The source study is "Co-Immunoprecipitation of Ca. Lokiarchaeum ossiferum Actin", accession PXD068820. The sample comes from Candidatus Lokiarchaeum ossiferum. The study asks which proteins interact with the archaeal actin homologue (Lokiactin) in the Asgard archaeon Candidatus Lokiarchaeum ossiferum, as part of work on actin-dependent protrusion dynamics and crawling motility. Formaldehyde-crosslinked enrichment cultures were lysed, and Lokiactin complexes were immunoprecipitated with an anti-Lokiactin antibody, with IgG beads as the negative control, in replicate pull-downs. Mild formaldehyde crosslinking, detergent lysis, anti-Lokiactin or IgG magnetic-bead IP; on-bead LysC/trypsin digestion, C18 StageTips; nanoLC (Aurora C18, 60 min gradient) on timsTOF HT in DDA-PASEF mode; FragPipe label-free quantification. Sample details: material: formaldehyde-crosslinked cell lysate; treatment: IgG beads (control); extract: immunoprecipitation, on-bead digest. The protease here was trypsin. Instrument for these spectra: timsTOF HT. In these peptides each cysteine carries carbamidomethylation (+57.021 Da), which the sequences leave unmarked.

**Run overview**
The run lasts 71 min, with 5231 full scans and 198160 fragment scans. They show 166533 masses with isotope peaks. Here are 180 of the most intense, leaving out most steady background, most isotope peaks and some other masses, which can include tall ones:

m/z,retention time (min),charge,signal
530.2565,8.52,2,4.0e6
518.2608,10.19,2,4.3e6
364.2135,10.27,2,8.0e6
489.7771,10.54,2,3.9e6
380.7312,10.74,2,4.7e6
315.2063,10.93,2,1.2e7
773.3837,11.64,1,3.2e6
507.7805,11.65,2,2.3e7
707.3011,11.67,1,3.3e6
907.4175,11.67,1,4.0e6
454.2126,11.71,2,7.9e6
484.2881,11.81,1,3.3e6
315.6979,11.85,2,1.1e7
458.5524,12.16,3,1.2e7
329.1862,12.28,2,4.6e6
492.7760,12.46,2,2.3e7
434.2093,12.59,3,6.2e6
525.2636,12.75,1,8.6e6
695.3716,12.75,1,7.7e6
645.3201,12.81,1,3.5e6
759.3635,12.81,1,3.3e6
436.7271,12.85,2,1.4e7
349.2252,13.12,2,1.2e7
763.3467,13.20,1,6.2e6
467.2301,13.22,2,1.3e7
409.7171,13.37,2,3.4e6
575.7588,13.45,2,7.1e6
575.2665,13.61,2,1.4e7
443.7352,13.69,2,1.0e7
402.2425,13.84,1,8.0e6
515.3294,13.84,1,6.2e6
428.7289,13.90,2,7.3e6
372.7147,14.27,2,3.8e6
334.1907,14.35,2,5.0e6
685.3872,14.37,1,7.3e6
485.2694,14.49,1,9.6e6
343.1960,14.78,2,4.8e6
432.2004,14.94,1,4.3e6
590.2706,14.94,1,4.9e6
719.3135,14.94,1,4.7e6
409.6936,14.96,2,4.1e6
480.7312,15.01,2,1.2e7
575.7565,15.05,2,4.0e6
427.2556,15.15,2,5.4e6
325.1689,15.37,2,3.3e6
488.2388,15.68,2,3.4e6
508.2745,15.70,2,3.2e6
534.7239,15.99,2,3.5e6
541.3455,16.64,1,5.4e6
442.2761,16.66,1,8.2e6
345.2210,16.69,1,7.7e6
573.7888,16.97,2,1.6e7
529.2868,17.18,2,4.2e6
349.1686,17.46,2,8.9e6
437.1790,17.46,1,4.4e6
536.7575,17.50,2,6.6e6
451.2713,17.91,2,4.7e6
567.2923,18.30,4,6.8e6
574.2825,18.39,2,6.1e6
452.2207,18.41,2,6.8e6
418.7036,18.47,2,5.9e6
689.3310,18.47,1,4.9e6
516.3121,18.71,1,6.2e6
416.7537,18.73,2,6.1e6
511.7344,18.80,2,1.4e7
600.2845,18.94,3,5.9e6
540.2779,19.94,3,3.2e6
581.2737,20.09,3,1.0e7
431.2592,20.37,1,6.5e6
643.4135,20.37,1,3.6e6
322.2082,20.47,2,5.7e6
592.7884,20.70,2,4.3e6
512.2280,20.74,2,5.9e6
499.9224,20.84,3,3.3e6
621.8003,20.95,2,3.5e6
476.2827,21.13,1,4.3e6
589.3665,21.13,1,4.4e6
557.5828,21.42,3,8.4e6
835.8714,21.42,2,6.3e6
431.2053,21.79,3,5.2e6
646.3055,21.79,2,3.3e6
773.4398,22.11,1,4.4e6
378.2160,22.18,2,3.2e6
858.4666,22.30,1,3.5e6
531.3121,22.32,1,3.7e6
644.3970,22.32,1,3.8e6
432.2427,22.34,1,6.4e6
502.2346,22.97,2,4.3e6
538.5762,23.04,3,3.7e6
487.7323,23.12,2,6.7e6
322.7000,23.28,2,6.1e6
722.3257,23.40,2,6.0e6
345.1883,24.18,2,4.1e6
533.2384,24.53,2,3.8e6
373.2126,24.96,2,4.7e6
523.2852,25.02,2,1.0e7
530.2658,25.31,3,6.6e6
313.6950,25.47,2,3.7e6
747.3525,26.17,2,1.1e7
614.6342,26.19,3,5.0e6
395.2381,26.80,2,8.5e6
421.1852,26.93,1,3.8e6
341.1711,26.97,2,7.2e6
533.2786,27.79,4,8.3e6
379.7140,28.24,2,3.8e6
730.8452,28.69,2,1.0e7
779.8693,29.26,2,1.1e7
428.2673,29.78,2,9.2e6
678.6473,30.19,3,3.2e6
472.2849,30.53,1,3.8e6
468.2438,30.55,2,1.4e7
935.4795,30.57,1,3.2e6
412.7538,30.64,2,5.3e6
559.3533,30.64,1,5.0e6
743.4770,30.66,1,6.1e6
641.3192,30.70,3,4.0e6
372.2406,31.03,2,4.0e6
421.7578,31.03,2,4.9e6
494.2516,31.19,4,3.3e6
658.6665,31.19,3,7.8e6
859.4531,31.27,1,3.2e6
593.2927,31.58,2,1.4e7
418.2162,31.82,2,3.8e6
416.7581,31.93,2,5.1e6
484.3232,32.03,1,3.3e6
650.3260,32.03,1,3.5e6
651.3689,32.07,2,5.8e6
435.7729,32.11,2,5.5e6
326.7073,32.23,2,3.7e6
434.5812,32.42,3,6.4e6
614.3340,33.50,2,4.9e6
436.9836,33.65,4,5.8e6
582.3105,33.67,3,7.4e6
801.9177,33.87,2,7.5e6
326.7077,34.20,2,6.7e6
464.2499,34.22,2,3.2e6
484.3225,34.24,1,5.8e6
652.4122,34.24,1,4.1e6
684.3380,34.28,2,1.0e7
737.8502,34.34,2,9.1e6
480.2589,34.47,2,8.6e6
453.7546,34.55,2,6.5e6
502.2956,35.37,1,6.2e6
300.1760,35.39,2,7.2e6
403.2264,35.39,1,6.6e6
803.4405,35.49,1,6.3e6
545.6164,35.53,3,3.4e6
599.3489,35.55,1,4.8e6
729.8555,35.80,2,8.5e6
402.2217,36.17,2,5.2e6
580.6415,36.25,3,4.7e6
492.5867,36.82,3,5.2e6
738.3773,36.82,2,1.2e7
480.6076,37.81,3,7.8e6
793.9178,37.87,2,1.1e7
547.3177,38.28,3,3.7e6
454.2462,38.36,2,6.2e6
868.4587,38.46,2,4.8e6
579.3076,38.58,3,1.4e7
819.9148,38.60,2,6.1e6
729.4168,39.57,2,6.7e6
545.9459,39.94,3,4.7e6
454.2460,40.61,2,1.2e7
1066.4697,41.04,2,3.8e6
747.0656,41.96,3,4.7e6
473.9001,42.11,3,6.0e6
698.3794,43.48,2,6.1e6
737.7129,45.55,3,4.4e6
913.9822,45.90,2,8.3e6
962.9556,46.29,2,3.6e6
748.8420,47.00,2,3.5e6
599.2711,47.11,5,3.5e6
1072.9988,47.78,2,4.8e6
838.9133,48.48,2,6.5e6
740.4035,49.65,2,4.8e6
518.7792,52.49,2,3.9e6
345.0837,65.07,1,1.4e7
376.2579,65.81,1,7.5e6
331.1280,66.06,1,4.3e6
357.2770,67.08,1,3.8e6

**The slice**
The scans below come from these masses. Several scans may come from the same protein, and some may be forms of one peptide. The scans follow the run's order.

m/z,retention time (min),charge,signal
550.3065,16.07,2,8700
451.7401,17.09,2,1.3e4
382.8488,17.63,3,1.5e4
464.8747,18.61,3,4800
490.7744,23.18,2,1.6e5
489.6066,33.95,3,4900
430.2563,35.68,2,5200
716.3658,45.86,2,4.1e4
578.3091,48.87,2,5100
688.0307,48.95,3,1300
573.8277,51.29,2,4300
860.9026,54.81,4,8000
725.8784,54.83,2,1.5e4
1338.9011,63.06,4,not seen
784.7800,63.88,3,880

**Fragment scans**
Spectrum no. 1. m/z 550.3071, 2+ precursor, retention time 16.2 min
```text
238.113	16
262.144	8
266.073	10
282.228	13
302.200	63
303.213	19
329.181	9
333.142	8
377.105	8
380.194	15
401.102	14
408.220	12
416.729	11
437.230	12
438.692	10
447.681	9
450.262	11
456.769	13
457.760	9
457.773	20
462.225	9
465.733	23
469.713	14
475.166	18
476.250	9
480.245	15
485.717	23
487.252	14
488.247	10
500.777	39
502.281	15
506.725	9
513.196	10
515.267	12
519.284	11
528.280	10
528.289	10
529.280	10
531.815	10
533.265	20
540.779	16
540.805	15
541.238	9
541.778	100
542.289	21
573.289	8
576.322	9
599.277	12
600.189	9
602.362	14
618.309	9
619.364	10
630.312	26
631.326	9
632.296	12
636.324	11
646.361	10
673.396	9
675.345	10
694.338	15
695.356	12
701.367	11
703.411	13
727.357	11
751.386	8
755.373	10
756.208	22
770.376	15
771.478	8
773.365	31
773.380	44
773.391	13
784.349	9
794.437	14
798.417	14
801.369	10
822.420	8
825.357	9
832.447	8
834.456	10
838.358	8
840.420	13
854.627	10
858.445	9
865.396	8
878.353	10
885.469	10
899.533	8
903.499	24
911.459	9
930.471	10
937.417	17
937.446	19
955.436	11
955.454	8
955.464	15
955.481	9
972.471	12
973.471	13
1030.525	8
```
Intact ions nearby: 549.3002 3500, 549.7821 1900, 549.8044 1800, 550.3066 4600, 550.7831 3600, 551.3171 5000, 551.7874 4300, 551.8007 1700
Possible identities:
1) VPAETAEVRK | 90%
What each peak is: y2 at 303.213 | y5 at 602.362 | y6 at 703.411 | y7 at 832.447 | y7++ at 416.729 | y8 at 903.499 | y9++ at 500.777 | y7-NH3++ at 408.220 | y8-H2O at 885.469 | b5-H2O at 480.245

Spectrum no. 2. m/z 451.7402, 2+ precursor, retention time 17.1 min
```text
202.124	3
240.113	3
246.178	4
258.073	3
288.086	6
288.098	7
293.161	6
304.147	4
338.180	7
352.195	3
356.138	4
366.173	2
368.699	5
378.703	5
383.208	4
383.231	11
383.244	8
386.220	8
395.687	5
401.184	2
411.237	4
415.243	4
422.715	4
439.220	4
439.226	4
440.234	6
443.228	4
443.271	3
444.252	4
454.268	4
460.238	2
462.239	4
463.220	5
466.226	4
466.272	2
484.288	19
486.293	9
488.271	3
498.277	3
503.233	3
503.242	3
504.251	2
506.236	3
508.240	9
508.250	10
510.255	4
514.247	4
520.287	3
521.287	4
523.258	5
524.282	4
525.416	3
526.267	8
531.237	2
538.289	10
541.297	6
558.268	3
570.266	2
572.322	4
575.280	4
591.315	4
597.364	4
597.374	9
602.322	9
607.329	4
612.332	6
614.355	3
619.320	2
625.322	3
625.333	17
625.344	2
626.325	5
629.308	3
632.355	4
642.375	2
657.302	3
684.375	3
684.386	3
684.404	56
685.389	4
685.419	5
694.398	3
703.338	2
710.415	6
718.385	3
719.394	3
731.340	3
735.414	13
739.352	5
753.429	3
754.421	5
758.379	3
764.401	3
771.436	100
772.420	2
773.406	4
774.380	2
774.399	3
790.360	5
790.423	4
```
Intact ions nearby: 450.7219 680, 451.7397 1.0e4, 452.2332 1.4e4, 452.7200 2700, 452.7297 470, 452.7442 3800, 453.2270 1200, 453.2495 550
Possible identities:
1) MSSITHVK | 99%
What each peak is: y2 at 246.178 | y3 at 383.244 | y4 at 484.288 | y5 at 597.374 | y6 at 684.404 | y7 at 771.436 | y7++ at 386.220 | b6 at 657.302 | y4-H2O at 466.272 | y7-H2O at 753.429 | b3-H2O at 288.098 | b4-H2O at 401.184 | a6 at 629.308 | prec-NH3++ at 443.228 | THV internal at 338.180 | ITH internal at 352.195

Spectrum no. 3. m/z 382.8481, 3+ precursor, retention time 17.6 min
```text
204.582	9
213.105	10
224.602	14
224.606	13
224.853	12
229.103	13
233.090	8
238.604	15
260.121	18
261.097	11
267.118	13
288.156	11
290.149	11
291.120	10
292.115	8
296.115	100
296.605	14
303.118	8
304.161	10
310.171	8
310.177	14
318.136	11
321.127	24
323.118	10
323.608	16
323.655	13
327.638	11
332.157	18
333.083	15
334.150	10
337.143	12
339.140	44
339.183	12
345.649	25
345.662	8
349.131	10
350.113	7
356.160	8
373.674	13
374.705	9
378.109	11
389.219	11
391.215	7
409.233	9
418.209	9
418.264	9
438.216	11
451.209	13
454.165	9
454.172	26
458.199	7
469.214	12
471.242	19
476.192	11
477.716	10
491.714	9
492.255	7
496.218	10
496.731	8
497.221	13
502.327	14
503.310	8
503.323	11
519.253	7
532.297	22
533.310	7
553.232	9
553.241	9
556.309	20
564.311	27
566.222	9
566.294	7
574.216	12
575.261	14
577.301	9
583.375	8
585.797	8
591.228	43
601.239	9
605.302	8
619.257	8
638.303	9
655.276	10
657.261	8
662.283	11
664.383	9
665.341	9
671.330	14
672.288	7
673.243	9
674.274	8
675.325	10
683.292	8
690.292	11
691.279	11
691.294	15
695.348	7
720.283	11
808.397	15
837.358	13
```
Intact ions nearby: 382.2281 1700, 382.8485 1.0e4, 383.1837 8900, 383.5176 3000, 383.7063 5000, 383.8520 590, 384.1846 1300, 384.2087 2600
Possible identities:
1) HSNHDVFYK | 95%
What each peak is: y2 at 310.177 | y4 at 556.309 | y5 at 671.330 | y6 at 808.397 | b3 at 339.140 | b4 at 476.192 | b4++ at 238.604 | b5 at 591.228 | b5++ at 296.115 | b6 at 690.292 | b6++ at 345.649 | b7 at 837.358 | y8-NH3++ at 496.731 | b3-H2O at 321.127 | b6-H2O at 672.288 | b6-NH3++ at 337.143 | b8-H2O++ at 491.714 | SNHD internal at 454.165

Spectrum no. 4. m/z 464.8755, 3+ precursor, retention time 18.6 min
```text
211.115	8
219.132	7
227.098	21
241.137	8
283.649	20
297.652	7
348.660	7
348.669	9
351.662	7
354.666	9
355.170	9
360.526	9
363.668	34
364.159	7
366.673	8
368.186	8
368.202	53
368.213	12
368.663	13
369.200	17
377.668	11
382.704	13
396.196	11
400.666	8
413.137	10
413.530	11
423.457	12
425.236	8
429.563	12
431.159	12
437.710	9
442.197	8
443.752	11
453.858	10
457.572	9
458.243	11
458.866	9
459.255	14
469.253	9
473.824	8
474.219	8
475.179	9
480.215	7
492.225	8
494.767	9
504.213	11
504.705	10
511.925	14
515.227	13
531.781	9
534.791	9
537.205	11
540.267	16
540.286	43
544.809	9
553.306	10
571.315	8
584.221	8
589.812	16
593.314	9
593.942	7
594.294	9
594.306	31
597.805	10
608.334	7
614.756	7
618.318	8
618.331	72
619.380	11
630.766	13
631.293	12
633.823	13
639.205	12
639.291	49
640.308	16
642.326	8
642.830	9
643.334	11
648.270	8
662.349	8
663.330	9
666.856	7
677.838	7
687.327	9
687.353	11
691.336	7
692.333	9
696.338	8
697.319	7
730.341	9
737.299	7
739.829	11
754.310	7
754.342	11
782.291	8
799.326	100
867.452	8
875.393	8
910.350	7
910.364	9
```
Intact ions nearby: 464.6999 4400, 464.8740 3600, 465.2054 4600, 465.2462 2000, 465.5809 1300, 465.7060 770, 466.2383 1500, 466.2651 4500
Possible identities:
1) PRNPECFQCGK | 95%
What each peak is: y3 at 364.159 | y4 at 492.225 | y5 at 639.291 | y6 at 799.326 | b3 at 368.202 | b5 at 594.294 | b5++ at 297.652 | b6 at 754.342 | b6++ at 377.668 | b8++ at 515.227 | y6-NH3 at 782.291 | y7-H2O at 910.350 | y8-H2O++ at 504.213 | y8-NH3++ at 504.705 | b6-NH3 at 737.299 | b6-H2O++ at 368.663 | b7-H2O++ at 442.197 | b10-H2O++ at 614.756 | prec-H2O+++ at 458.866

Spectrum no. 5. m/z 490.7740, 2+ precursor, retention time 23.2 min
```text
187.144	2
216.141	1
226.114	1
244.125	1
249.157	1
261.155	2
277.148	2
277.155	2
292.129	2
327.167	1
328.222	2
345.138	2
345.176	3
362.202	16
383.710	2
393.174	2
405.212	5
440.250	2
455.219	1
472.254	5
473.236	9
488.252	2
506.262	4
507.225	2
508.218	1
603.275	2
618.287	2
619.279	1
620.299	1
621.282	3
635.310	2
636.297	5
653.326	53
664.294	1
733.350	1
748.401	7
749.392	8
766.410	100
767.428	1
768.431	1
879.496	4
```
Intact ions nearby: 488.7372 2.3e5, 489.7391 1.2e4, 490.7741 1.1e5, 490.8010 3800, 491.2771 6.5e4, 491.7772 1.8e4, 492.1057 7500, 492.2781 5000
Possible identities:
1) TIFEKNTK | 90%
What each peak is: y6 at 766.410 | y6++ at 383.710 | y7 at 879.496 | y7++ at 440.250 | b3 at 362.202 | y3-NH3 at 345.176 | y6-H2O at 748.401 | y6-NH3 at 749.392 | b4-H2O at 473.236 | a2 at 187.144 | FEK internal at 405.212

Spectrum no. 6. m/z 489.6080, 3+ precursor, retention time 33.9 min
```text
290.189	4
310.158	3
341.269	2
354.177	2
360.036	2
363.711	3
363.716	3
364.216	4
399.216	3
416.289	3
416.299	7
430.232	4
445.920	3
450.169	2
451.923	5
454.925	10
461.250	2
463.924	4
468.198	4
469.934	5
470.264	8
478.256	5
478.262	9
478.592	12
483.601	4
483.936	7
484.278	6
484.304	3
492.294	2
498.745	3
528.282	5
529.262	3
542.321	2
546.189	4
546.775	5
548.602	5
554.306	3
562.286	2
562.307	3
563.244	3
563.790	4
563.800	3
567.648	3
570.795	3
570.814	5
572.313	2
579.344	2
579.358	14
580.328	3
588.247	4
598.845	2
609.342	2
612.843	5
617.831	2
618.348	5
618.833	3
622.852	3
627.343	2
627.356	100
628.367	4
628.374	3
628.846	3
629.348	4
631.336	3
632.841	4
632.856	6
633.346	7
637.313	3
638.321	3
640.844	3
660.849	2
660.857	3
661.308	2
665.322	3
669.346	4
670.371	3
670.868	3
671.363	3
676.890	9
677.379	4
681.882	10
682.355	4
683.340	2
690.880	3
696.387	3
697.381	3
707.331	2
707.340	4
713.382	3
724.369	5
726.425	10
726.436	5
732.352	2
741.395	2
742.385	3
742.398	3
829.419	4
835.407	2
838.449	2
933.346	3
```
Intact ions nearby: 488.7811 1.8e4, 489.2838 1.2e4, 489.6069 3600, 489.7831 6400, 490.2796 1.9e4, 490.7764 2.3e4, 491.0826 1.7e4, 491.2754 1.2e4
Possible identities:
1) NVLREEFYLRK | 99%
What each peak is: y3 at 416.299 | y4 at 579.358 | y4++ at 290.189 | y5 at 726.425 | y5++ at 363.716 | y8++ at 570.814 | y9++ at 627.356 | y10++ at 676.890 | b6 at 741.395 | b10++ at 660.857 | y6-NH3 at 838.449 | y8-NH3++ at 562.307 | y9-H2O++ at 618.348 | y9-NH3++ at 618.833 | b6-NH3 at 724.369 | prec-H2O+++ at 483.601 | prec-NH3+++ at 483.936 | LREE internal at 528.282 | FYLR internal at 580.328

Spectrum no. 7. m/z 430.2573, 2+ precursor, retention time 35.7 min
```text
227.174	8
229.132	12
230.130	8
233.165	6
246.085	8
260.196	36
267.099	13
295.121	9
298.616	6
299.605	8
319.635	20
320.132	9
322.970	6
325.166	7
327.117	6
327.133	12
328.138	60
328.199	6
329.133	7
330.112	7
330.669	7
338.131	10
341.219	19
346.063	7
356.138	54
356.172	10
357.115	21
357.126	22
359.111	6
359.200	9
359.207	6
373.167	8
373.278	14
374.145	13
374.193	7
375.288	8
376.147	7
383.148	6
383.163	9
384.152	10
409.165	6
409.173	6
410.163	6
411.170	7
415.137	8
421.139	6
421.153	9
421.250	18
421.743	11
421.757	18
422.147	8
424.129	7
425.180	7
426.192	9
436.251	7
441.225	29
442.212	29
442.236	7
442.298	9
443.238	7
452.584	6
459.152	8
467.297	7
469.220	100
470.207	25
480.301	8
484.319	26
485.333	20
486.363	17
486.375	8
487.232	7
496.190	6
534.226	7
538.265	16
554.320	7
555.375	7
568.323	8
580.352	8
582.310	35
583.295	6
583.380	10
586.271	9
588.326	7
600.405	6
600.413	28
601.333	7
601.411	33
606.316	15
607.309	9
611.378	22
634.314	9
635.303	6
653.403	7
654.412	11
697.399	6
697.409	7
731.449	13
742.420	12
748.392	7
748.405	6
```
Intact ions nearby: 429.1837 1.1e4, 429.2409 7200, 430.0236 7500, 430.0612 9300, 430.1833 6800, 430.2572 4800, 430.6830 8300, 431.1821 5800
Possible identities:
1) QMNIILK | 98%
What each peak is: y2 at 260.196 | y3 at 373.278 | y4 at 486.363 | y5 at 600.405 | y6 at 731.449 | b3 at 374.145 | b4 at 487.232 | y5-NH3 at 583.380 | b3-H2O at 356.138 | b3-NH3 at 357.126 | b4-H2O at 469.220 | b4-NH3 at 470.207 | b5-H2O at 582.310 | b5-NH3 at 583.295 | prec-H2O++ at 421.250 | prec-NH3++ at 421.743 | NII internal at 341.219

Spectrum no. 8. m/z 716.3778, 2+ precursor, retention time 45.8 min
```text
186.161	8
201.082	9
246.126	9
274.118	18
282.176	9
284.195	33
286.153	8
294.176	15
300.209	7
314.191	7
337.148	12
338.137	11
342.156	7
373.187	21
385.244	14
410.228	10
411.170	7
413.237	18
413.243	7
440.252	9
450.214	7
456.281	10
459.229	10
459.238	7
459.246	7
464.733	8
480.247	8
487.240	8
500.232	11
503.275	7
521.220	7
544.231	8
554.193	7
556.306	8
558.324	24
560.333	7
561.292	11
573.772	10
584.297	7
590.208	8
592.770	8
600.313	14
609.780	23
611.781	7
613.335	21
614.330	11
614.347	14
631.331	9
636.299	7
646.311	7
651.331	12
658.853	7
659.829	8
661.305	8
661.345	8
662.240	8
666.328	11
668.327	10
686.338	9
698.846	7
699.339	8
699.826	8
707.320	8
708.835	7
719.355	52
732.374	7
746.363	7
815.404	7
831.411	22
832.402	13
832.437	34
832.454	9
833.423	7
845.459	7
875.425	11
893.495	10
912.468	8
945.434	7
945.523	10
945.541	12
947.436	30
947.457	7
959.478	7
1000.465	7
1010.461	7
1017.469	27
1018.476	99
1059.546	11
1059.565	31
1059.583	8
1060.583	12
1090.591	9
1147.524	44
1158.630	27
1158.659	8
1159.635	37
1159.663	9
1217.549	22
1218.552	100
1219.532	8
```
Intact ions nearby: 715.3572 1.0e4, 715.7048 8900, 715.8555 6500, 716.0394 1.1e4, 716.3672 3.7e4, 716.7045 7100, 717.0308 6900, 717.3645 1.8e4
Possible identities:
1) ICVNLLSEENIK | 99%
What each peak is: y4 at 503.275 | y6 at 719.355 | y7 at 832.437 | y8 at 945.523 | y9 at 1059.565 | y10 at 1158.630 | y11++ at 659.829 | b2 at 274.118 | b3 at 373.187 | b4 at 487.240 | b5 at 600.313 | y7-NH3 at 815.404 | y11-NH3++ at 651.331 | a2 at 246.126 | a4 at 459.238 | y10 13C at 1159.635
Apparently also in the isolation window: VLAEADSMGYVFK, charge 2, m/z 715.35; its peaks: b3 at 284.195 | b4 at 413.237 | y4 at 556.306 | y5 at 613.335 | y9 at 1017.469 | y11 at 1217.549

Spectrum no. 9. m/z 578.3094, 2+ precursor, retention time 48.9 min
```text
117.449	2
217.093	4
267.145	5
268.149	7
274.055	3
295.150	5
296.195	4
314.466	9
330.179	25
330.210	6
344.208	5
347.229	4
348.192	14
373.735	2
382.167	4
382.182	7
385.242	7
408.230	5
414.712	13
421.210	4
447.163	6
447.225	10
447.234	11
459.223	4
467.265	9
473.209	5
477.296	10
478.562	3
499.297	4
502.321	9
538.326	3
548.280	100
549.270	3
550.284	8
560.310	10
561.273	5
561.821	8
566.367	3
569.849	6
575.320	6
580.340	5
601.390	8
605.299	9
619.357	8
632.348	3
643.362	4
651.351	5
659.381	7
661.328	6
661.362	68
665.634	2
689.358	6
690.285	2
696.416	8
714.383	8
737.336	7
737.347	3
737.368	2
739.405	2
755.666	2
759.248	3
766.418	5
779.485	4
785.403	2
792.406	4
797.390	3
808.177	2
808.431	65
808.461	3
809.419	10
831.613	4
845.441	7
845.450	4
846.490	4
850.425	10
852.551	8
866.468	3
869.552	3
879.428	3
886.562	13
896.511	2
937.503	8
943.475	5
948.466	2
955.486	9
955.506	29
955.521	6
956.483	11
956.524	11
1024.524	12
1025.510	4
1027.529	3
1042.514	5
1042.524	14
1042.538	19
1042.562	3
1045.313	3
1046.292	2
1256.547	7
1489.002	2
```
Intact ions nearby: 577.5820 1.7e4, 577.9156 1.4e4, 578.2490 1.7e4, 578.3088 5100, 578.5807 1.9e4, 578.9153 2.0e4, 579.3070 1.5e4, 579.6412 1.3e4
Possible identities:
1) LSFFLTNASR | 99%
What each peak is: y4 at 447.234 | y5 at 548.280 | y6 at 661.362 | y7 at 808.431 | y8 at 955.506 | y9 at 1042.538 | b3 at 348.192 | y6-H2O at 643.362 | y8-H2O at 937.503 | y9-H2O at 1024.524 | y9-NH3 at 1025.510 | b3-H2O at 330.179 | FFL internal at 408.230

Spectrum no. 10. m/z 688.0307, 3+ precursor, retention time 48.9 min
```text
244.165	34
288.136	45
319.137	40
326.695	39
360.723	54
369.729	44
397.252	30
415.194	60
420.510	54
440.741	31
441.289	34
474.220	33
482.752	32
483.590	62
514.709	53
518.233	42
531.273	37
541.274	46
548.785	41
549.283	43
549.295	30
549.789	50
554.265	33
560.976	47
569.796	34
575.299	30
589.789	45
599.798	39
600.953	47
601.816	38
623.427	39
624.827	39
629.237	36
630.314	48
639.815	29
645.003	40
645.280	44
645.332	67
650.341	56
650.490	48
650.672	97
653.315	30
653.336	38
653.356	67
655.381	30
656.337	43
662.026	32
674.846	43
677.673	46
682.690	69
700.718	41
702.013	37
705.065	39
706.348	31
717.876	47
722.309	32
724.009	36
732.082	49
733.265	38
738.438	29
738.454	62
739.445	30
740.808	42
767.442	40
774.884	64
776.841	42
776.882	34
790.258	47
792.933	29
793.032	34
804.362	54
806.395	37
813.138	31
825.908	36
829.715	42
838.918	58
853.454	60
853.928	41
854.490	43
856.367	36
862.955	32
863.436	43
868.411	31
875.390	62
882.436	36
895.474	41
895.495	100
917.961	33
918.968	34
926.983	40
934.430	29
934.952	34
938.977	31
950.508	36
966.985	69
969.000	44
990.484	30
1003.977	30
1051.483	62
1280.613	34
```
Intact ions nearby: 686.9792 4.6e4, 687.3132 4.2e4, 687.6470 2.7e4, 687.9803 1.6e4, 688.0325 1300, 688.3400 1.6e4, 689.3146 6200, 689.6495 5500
Possible identities:
1) IPQLNSLEANEDDILIHK | 90%
What each peak is: y3 at 397.252 | y5 at 623.427 | y6 at 738.454 | y6++ at 369.729 | y9++ at 548.785 | y17+++ at 650.341 | b6 at 653.356 | b8 at 895.495 | y6-H2O++ at 360.723 | y8-H2O++ at 482.752 | y10-H2O++ at 575.299 | y11-H2O++ at 639.815 | y15-H2O++ at 853.454 | y15-NH3++ at 853.928 | y16-NH3++ at 917.961 | b5-NH3 at 549.295 | y9++ 13C at 549.283 | y9++ 13C2 at 549.789 | y17+++ 13C at 650.672

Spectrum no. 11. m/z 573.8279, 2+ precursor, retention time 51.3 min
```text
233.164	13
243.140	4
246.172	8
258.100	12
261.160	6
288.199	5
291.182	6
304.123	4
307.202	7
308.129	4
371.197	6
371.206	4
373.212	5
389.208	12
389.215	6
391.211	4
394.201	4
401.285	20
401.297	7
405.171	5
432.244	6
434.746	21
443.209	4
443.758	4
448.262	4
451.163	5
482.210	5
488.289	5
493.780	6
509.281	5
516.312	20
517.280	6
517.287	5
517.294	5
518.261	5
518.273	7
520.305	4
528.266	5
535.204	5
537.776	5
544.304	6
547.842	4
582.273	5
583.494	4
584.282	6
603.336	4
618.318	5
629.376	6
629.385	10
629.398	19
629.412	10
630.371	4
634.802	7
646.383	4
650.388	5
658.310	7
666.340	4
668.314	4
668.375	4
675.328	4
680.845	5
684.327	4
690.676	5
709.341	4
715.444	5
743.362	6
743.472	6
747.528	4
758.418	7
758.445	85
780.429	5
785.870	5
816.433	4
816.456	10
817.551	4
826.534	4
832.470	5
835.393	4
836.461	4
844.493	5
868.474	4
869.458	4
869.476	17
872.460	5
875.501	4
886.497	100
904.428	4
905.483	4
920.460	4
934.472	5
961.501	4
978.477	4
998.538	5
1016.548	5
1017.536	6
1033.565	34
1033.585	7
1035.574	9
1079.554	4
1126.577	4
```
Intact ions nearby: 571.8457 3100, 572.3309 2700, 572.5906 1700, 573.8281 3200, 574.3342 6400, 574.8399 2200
Possible identities:
1) IFQELDLIR | 99%
What each peak is: y2 at 288.199 | y3 at 401.285 | y4 at 516.312 | y5 at 629.398 | y6 at 758.445 | y7 at 886.497 | y7++ at 443.758 | y8 at 1033.565 | y8++ at 517.287 | b2 at 261.160 | b3 at 389.215 | b4 at 518.261 | y7-H2O at 868.474 | y7-NH3 at 869.476 | y7-H2O++ at 434.746 | y8-NH3 at 1016.548 | b3-H2O at 371.206 | a2 at 233.164

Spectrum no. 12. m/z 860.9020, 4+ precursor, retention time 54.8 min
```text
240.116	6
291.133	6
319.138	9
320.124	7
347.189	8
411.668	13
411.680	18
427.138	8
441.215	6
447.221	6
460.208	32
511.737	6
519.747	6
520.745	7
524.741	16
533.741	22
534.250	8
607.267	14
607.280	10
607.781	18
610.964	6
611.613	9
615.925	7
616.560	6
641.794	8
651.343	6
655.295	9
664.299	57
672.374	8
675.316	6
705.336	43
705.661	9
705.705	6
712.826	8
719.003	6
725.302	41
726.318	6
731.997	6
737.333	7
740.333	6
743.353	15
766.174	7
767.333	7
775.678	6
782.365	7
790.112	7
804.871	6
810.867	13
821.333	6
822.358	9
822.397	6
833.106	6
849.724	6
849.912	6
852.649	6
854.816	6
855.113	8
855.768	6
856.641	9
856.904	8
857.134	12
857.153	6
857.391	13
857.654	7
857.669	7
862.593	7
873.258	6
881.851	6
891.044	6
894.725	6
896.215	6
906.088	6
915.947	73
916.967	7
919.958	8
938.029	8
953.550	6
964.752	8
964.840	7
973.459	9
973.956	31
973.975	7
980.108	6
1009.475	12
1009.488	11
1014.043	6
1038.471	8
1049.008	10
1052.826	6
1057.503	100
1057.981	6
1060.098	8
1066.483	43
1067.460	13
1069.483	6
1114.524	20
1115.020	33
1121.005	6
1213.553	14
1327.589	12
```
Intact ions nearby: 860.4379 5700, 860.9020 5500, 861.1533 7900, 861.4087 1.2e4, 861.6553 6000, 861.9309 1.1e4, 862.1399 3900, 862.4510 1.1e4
Possible identities:
1) GQIHCEPPFFNPADPLNFEAGDQALNHYNK | 90%
What each peak is: y5 at 675.316 | y14++ at 810.867 | y16++ at 915.947 | y16+++ at 610.964 | y17++ at 973.459 | y19++ at 1057.503 | y19+++ at 705.336 | y20++ at 1114.524 | y20+++ at 743.353 | y24+++ at 906.088 | b6 at 725.302 | b7 at 822.358 | b7++ at 411.680 | b8++ at 460.208 | b9 at 1066.483 | b9++ at 533.741 | b10 at 1213.553 | b10++ at 607.280 | b11 at 1327.589 | b11++ at 664.299 | b12++ at 712.826 | b9-H2O++ at 524.741 | b11-H2O++ at 655.295 | prec-NH3++++ at 856.641 | HCE internal at 427.138 | y20++ 13C at 1115.020

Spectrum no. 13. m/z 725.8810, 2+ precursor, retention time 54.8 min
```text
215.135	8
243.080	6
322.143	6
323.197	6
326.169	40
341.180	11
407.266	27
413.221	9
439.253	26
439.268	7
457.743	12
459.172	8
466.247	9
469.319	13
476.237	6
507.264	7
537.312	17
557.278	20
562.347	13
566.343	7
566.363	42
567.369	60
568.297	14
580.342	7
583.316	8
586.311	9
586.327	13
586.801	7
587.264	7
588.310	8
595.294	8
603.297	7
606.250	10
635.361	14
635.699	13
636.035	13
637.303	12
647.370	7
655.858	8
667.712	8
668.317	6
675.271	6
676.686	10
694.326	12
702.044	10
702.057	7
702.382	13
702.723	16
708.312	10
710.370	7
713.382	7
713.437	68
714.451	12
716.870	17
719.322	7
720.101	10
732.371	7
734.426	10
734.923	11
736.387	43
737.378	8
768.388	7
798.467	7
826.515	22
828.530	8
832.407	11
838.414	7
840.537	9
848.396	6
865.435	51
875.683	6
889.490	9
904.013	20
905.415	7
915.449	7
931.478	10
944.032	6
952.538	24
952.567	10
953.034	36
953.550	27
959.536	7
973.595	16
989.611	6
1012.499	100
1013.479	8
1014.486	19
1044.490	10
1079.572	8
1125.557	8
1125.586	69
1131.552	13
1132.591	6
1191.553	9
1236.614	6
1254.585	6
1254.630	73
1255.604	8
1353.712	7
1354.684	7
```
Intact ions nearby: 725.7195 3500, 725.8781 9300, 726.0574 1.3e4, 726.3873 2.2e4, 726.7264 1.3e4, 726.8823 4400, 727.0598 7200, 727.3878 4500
Possible identities:
1) PVEIFEEAEFIK | 99%
What each peak is: y3 at 407.266 | y6 at 736.387 | y7 at 865.435 | y8 at 1012.499 | y9 at 1125.586 | y10 at 1254.630 | y11 at 1353.712 | b3 at 326.169 | b4 at 439.253 | b5 at 586.327 | b8 at 915.449 | b9 at 1044.490 | b10 at 1191.553 | y7-NH3 at 848.396 | y10-H2O at 1236.614 | prec-H2O++ at 716.870 | EEAE internal at 459.172

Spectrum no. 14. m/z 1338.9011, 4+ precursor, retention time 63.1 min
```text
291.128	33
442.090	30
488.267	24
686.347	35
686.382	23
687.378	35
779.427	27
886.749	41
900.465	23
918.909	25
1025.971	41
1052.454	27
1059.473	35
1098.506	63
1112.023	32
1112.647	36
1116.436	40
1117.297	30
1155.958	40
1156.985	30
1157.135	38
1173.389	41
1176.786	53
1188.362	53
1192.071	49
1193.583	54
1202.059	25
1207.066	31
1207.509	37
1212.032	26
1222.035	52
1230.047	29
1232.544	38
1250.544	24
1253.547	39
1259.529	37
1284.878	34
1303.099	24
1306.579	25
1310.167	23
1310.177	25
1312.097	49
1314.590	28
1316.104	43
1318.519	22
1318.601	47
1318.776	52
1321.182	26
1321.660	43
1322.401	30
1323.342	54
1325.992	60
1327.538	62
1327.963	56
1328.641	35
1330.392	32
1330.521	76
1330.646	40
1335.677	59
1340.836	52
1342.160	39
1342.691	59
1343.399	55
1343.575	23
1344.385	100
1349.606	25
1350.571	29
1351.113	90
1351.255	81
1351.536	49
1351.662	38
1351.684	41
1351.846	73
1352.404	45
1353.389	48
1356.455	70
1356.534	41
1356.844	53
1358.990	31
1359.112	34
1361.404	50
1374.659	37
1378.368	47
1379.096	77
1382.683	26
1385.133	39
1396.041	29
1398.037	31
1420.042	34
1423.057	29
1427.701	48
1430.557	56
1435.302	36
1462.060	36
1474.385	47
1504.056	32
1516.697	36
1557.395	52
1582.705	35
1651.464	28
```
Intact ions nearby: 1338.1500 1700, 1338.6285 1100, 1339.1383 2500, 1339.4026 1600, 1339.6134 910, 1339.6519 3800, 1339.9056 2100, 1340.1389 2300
Possible identities: no confident match

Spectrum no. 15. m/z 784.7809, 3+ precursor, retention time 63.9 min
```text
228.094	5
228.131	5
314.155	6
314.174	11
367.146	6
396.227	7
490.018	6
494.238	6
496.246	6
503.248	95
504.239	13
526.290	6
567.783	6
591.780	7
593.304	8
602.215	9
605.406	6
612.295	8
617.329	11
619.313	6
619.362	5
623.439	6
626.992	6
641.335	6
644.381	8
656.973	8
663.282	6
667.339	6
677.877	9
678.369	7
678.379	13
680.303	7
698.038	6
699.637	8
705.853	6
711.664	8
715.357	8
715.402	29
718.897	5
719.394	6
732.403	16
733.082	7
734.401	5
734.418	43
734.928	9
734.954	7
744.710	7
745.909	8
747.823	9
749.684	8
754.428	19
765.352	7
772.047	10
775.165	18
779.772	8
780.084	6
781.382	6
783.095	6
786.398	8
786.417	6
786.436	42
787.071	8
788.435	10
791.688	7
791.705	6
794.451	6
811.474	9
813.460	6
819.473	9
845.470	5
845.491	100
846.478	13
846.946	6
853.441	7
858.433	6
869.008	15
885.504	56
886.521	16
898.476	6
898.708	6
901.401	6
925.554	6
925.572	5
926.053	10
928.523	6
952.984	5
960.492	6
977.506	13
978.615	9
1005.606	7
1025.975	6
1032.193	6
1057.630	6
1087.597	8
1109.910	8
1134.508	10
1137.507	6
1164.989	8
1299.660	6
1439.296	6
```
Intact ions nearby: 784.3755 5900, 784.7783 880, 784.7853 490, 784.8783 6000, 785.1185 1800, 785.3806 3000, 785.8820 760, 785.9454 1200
Possible identities:
1) RIYDALLPLGQNLVAVIPGDSK | 90%
What each peak is: y5 at 503.248 | y7 at 715.402 | y8 at 786.436 | y9 at 885.504 | y15++ at 754.428 | b5 at 619.313 | b6 at 732.403 | b7 at 845.491 | b12++ at 677.877 | b13++ at 734.418 | b15++ at 819.473 | b16++ at 869.008 | b17++ at 925.554 | y15-NH3++ at 745.909 | PLGQ internal at 396.227 | b12++ 13C at 678.379 | b17++ 13C at 926.053

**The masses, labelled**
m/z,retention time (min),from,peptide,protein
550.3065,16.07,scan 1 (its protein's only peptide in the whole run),VPAETAEVRK,"2,3-diketo-5-methylthiopentyl-1-phosphate enolase (A0ABY6HYZ9) (rests on one peptide)"
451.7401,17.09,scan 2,MSSITHVK,Uncharacterized protein (A0ABY6HVK3)
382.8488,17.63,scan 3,HSNHDVFYK,Uncharacterized protein (A0ABY6HJX2)
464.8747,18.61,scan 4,PRNPECFQCGK,THIF-type NAD/FAD binding fold domain-containing protein (A0ABY6HT67)
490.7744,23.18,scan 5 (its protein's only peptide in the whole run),TIFEKNTK,ATP-dependent RecD-like DNA helicase (A0ABY6HZD4) (rests on one peptide)
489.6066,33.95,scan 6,NVLREEFYLRK,THIF-type NAD/FAD binding fold domain-containing protein (A0ABY6HT67)
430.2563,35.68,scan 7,QMNIILK,Uncharacterized protein (A0ABY6HJX2)
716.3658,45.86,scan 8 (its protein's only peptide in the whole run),ICVNLLSEENIK,Calcium-gated potassium channel MthK (A0ABY6HUL4) (rests on one peptide)
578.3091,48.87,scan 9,LSFFLTNASR,Uncharacterized protein (A0ABY6HVK3)
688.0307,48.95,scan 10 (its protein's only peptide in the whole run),IPQLNSLEANEDDILIHK,Uncharacterized protein (A0ABY6HNU0) (rests on one peptide)
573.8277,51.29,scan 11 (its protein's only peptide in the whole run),IFQELDLIR,GTPase Obg (A0ABY6HYT8) (rests on one peptide)
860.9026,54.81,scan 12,GQIHCEPPFFNPADPLNFEAGDQALNHYNK,UBC core domain-containing protein (A0ABY6HXC4)
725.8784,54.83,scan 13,PVEIFEEAEFIK,50S ribosomal protein L38e (A0ABY6HW31)
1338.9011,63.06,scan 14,unassigned,-
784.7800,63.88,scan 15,RIYDALLPLGQNLVAVIPGDSK,Uncharacterized protein (A0ABY6HVK3)

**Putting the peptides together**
- Scans 2, 9 and 15: 3 peptides of Uncharacterized protein (NEF87_003837, A0ABY6HVK3). These scans cover residues 30-51, 53-62 and 127-134 of its 145 residues.
- Scans 3 and 7: 2 peptides of Uncharacterized protein (NEF87_000115, A0ABY6HJX2). These scans cover residues 148-156 and 235-241 of its 325 residues.
- Scans 4 and 6: 2 peptides of THIF-type NAD/FAD binding fold domain-containing protein (NEF87_002995, A0ABY6HT67). These scans cover residues 314-335 of its 407 residues.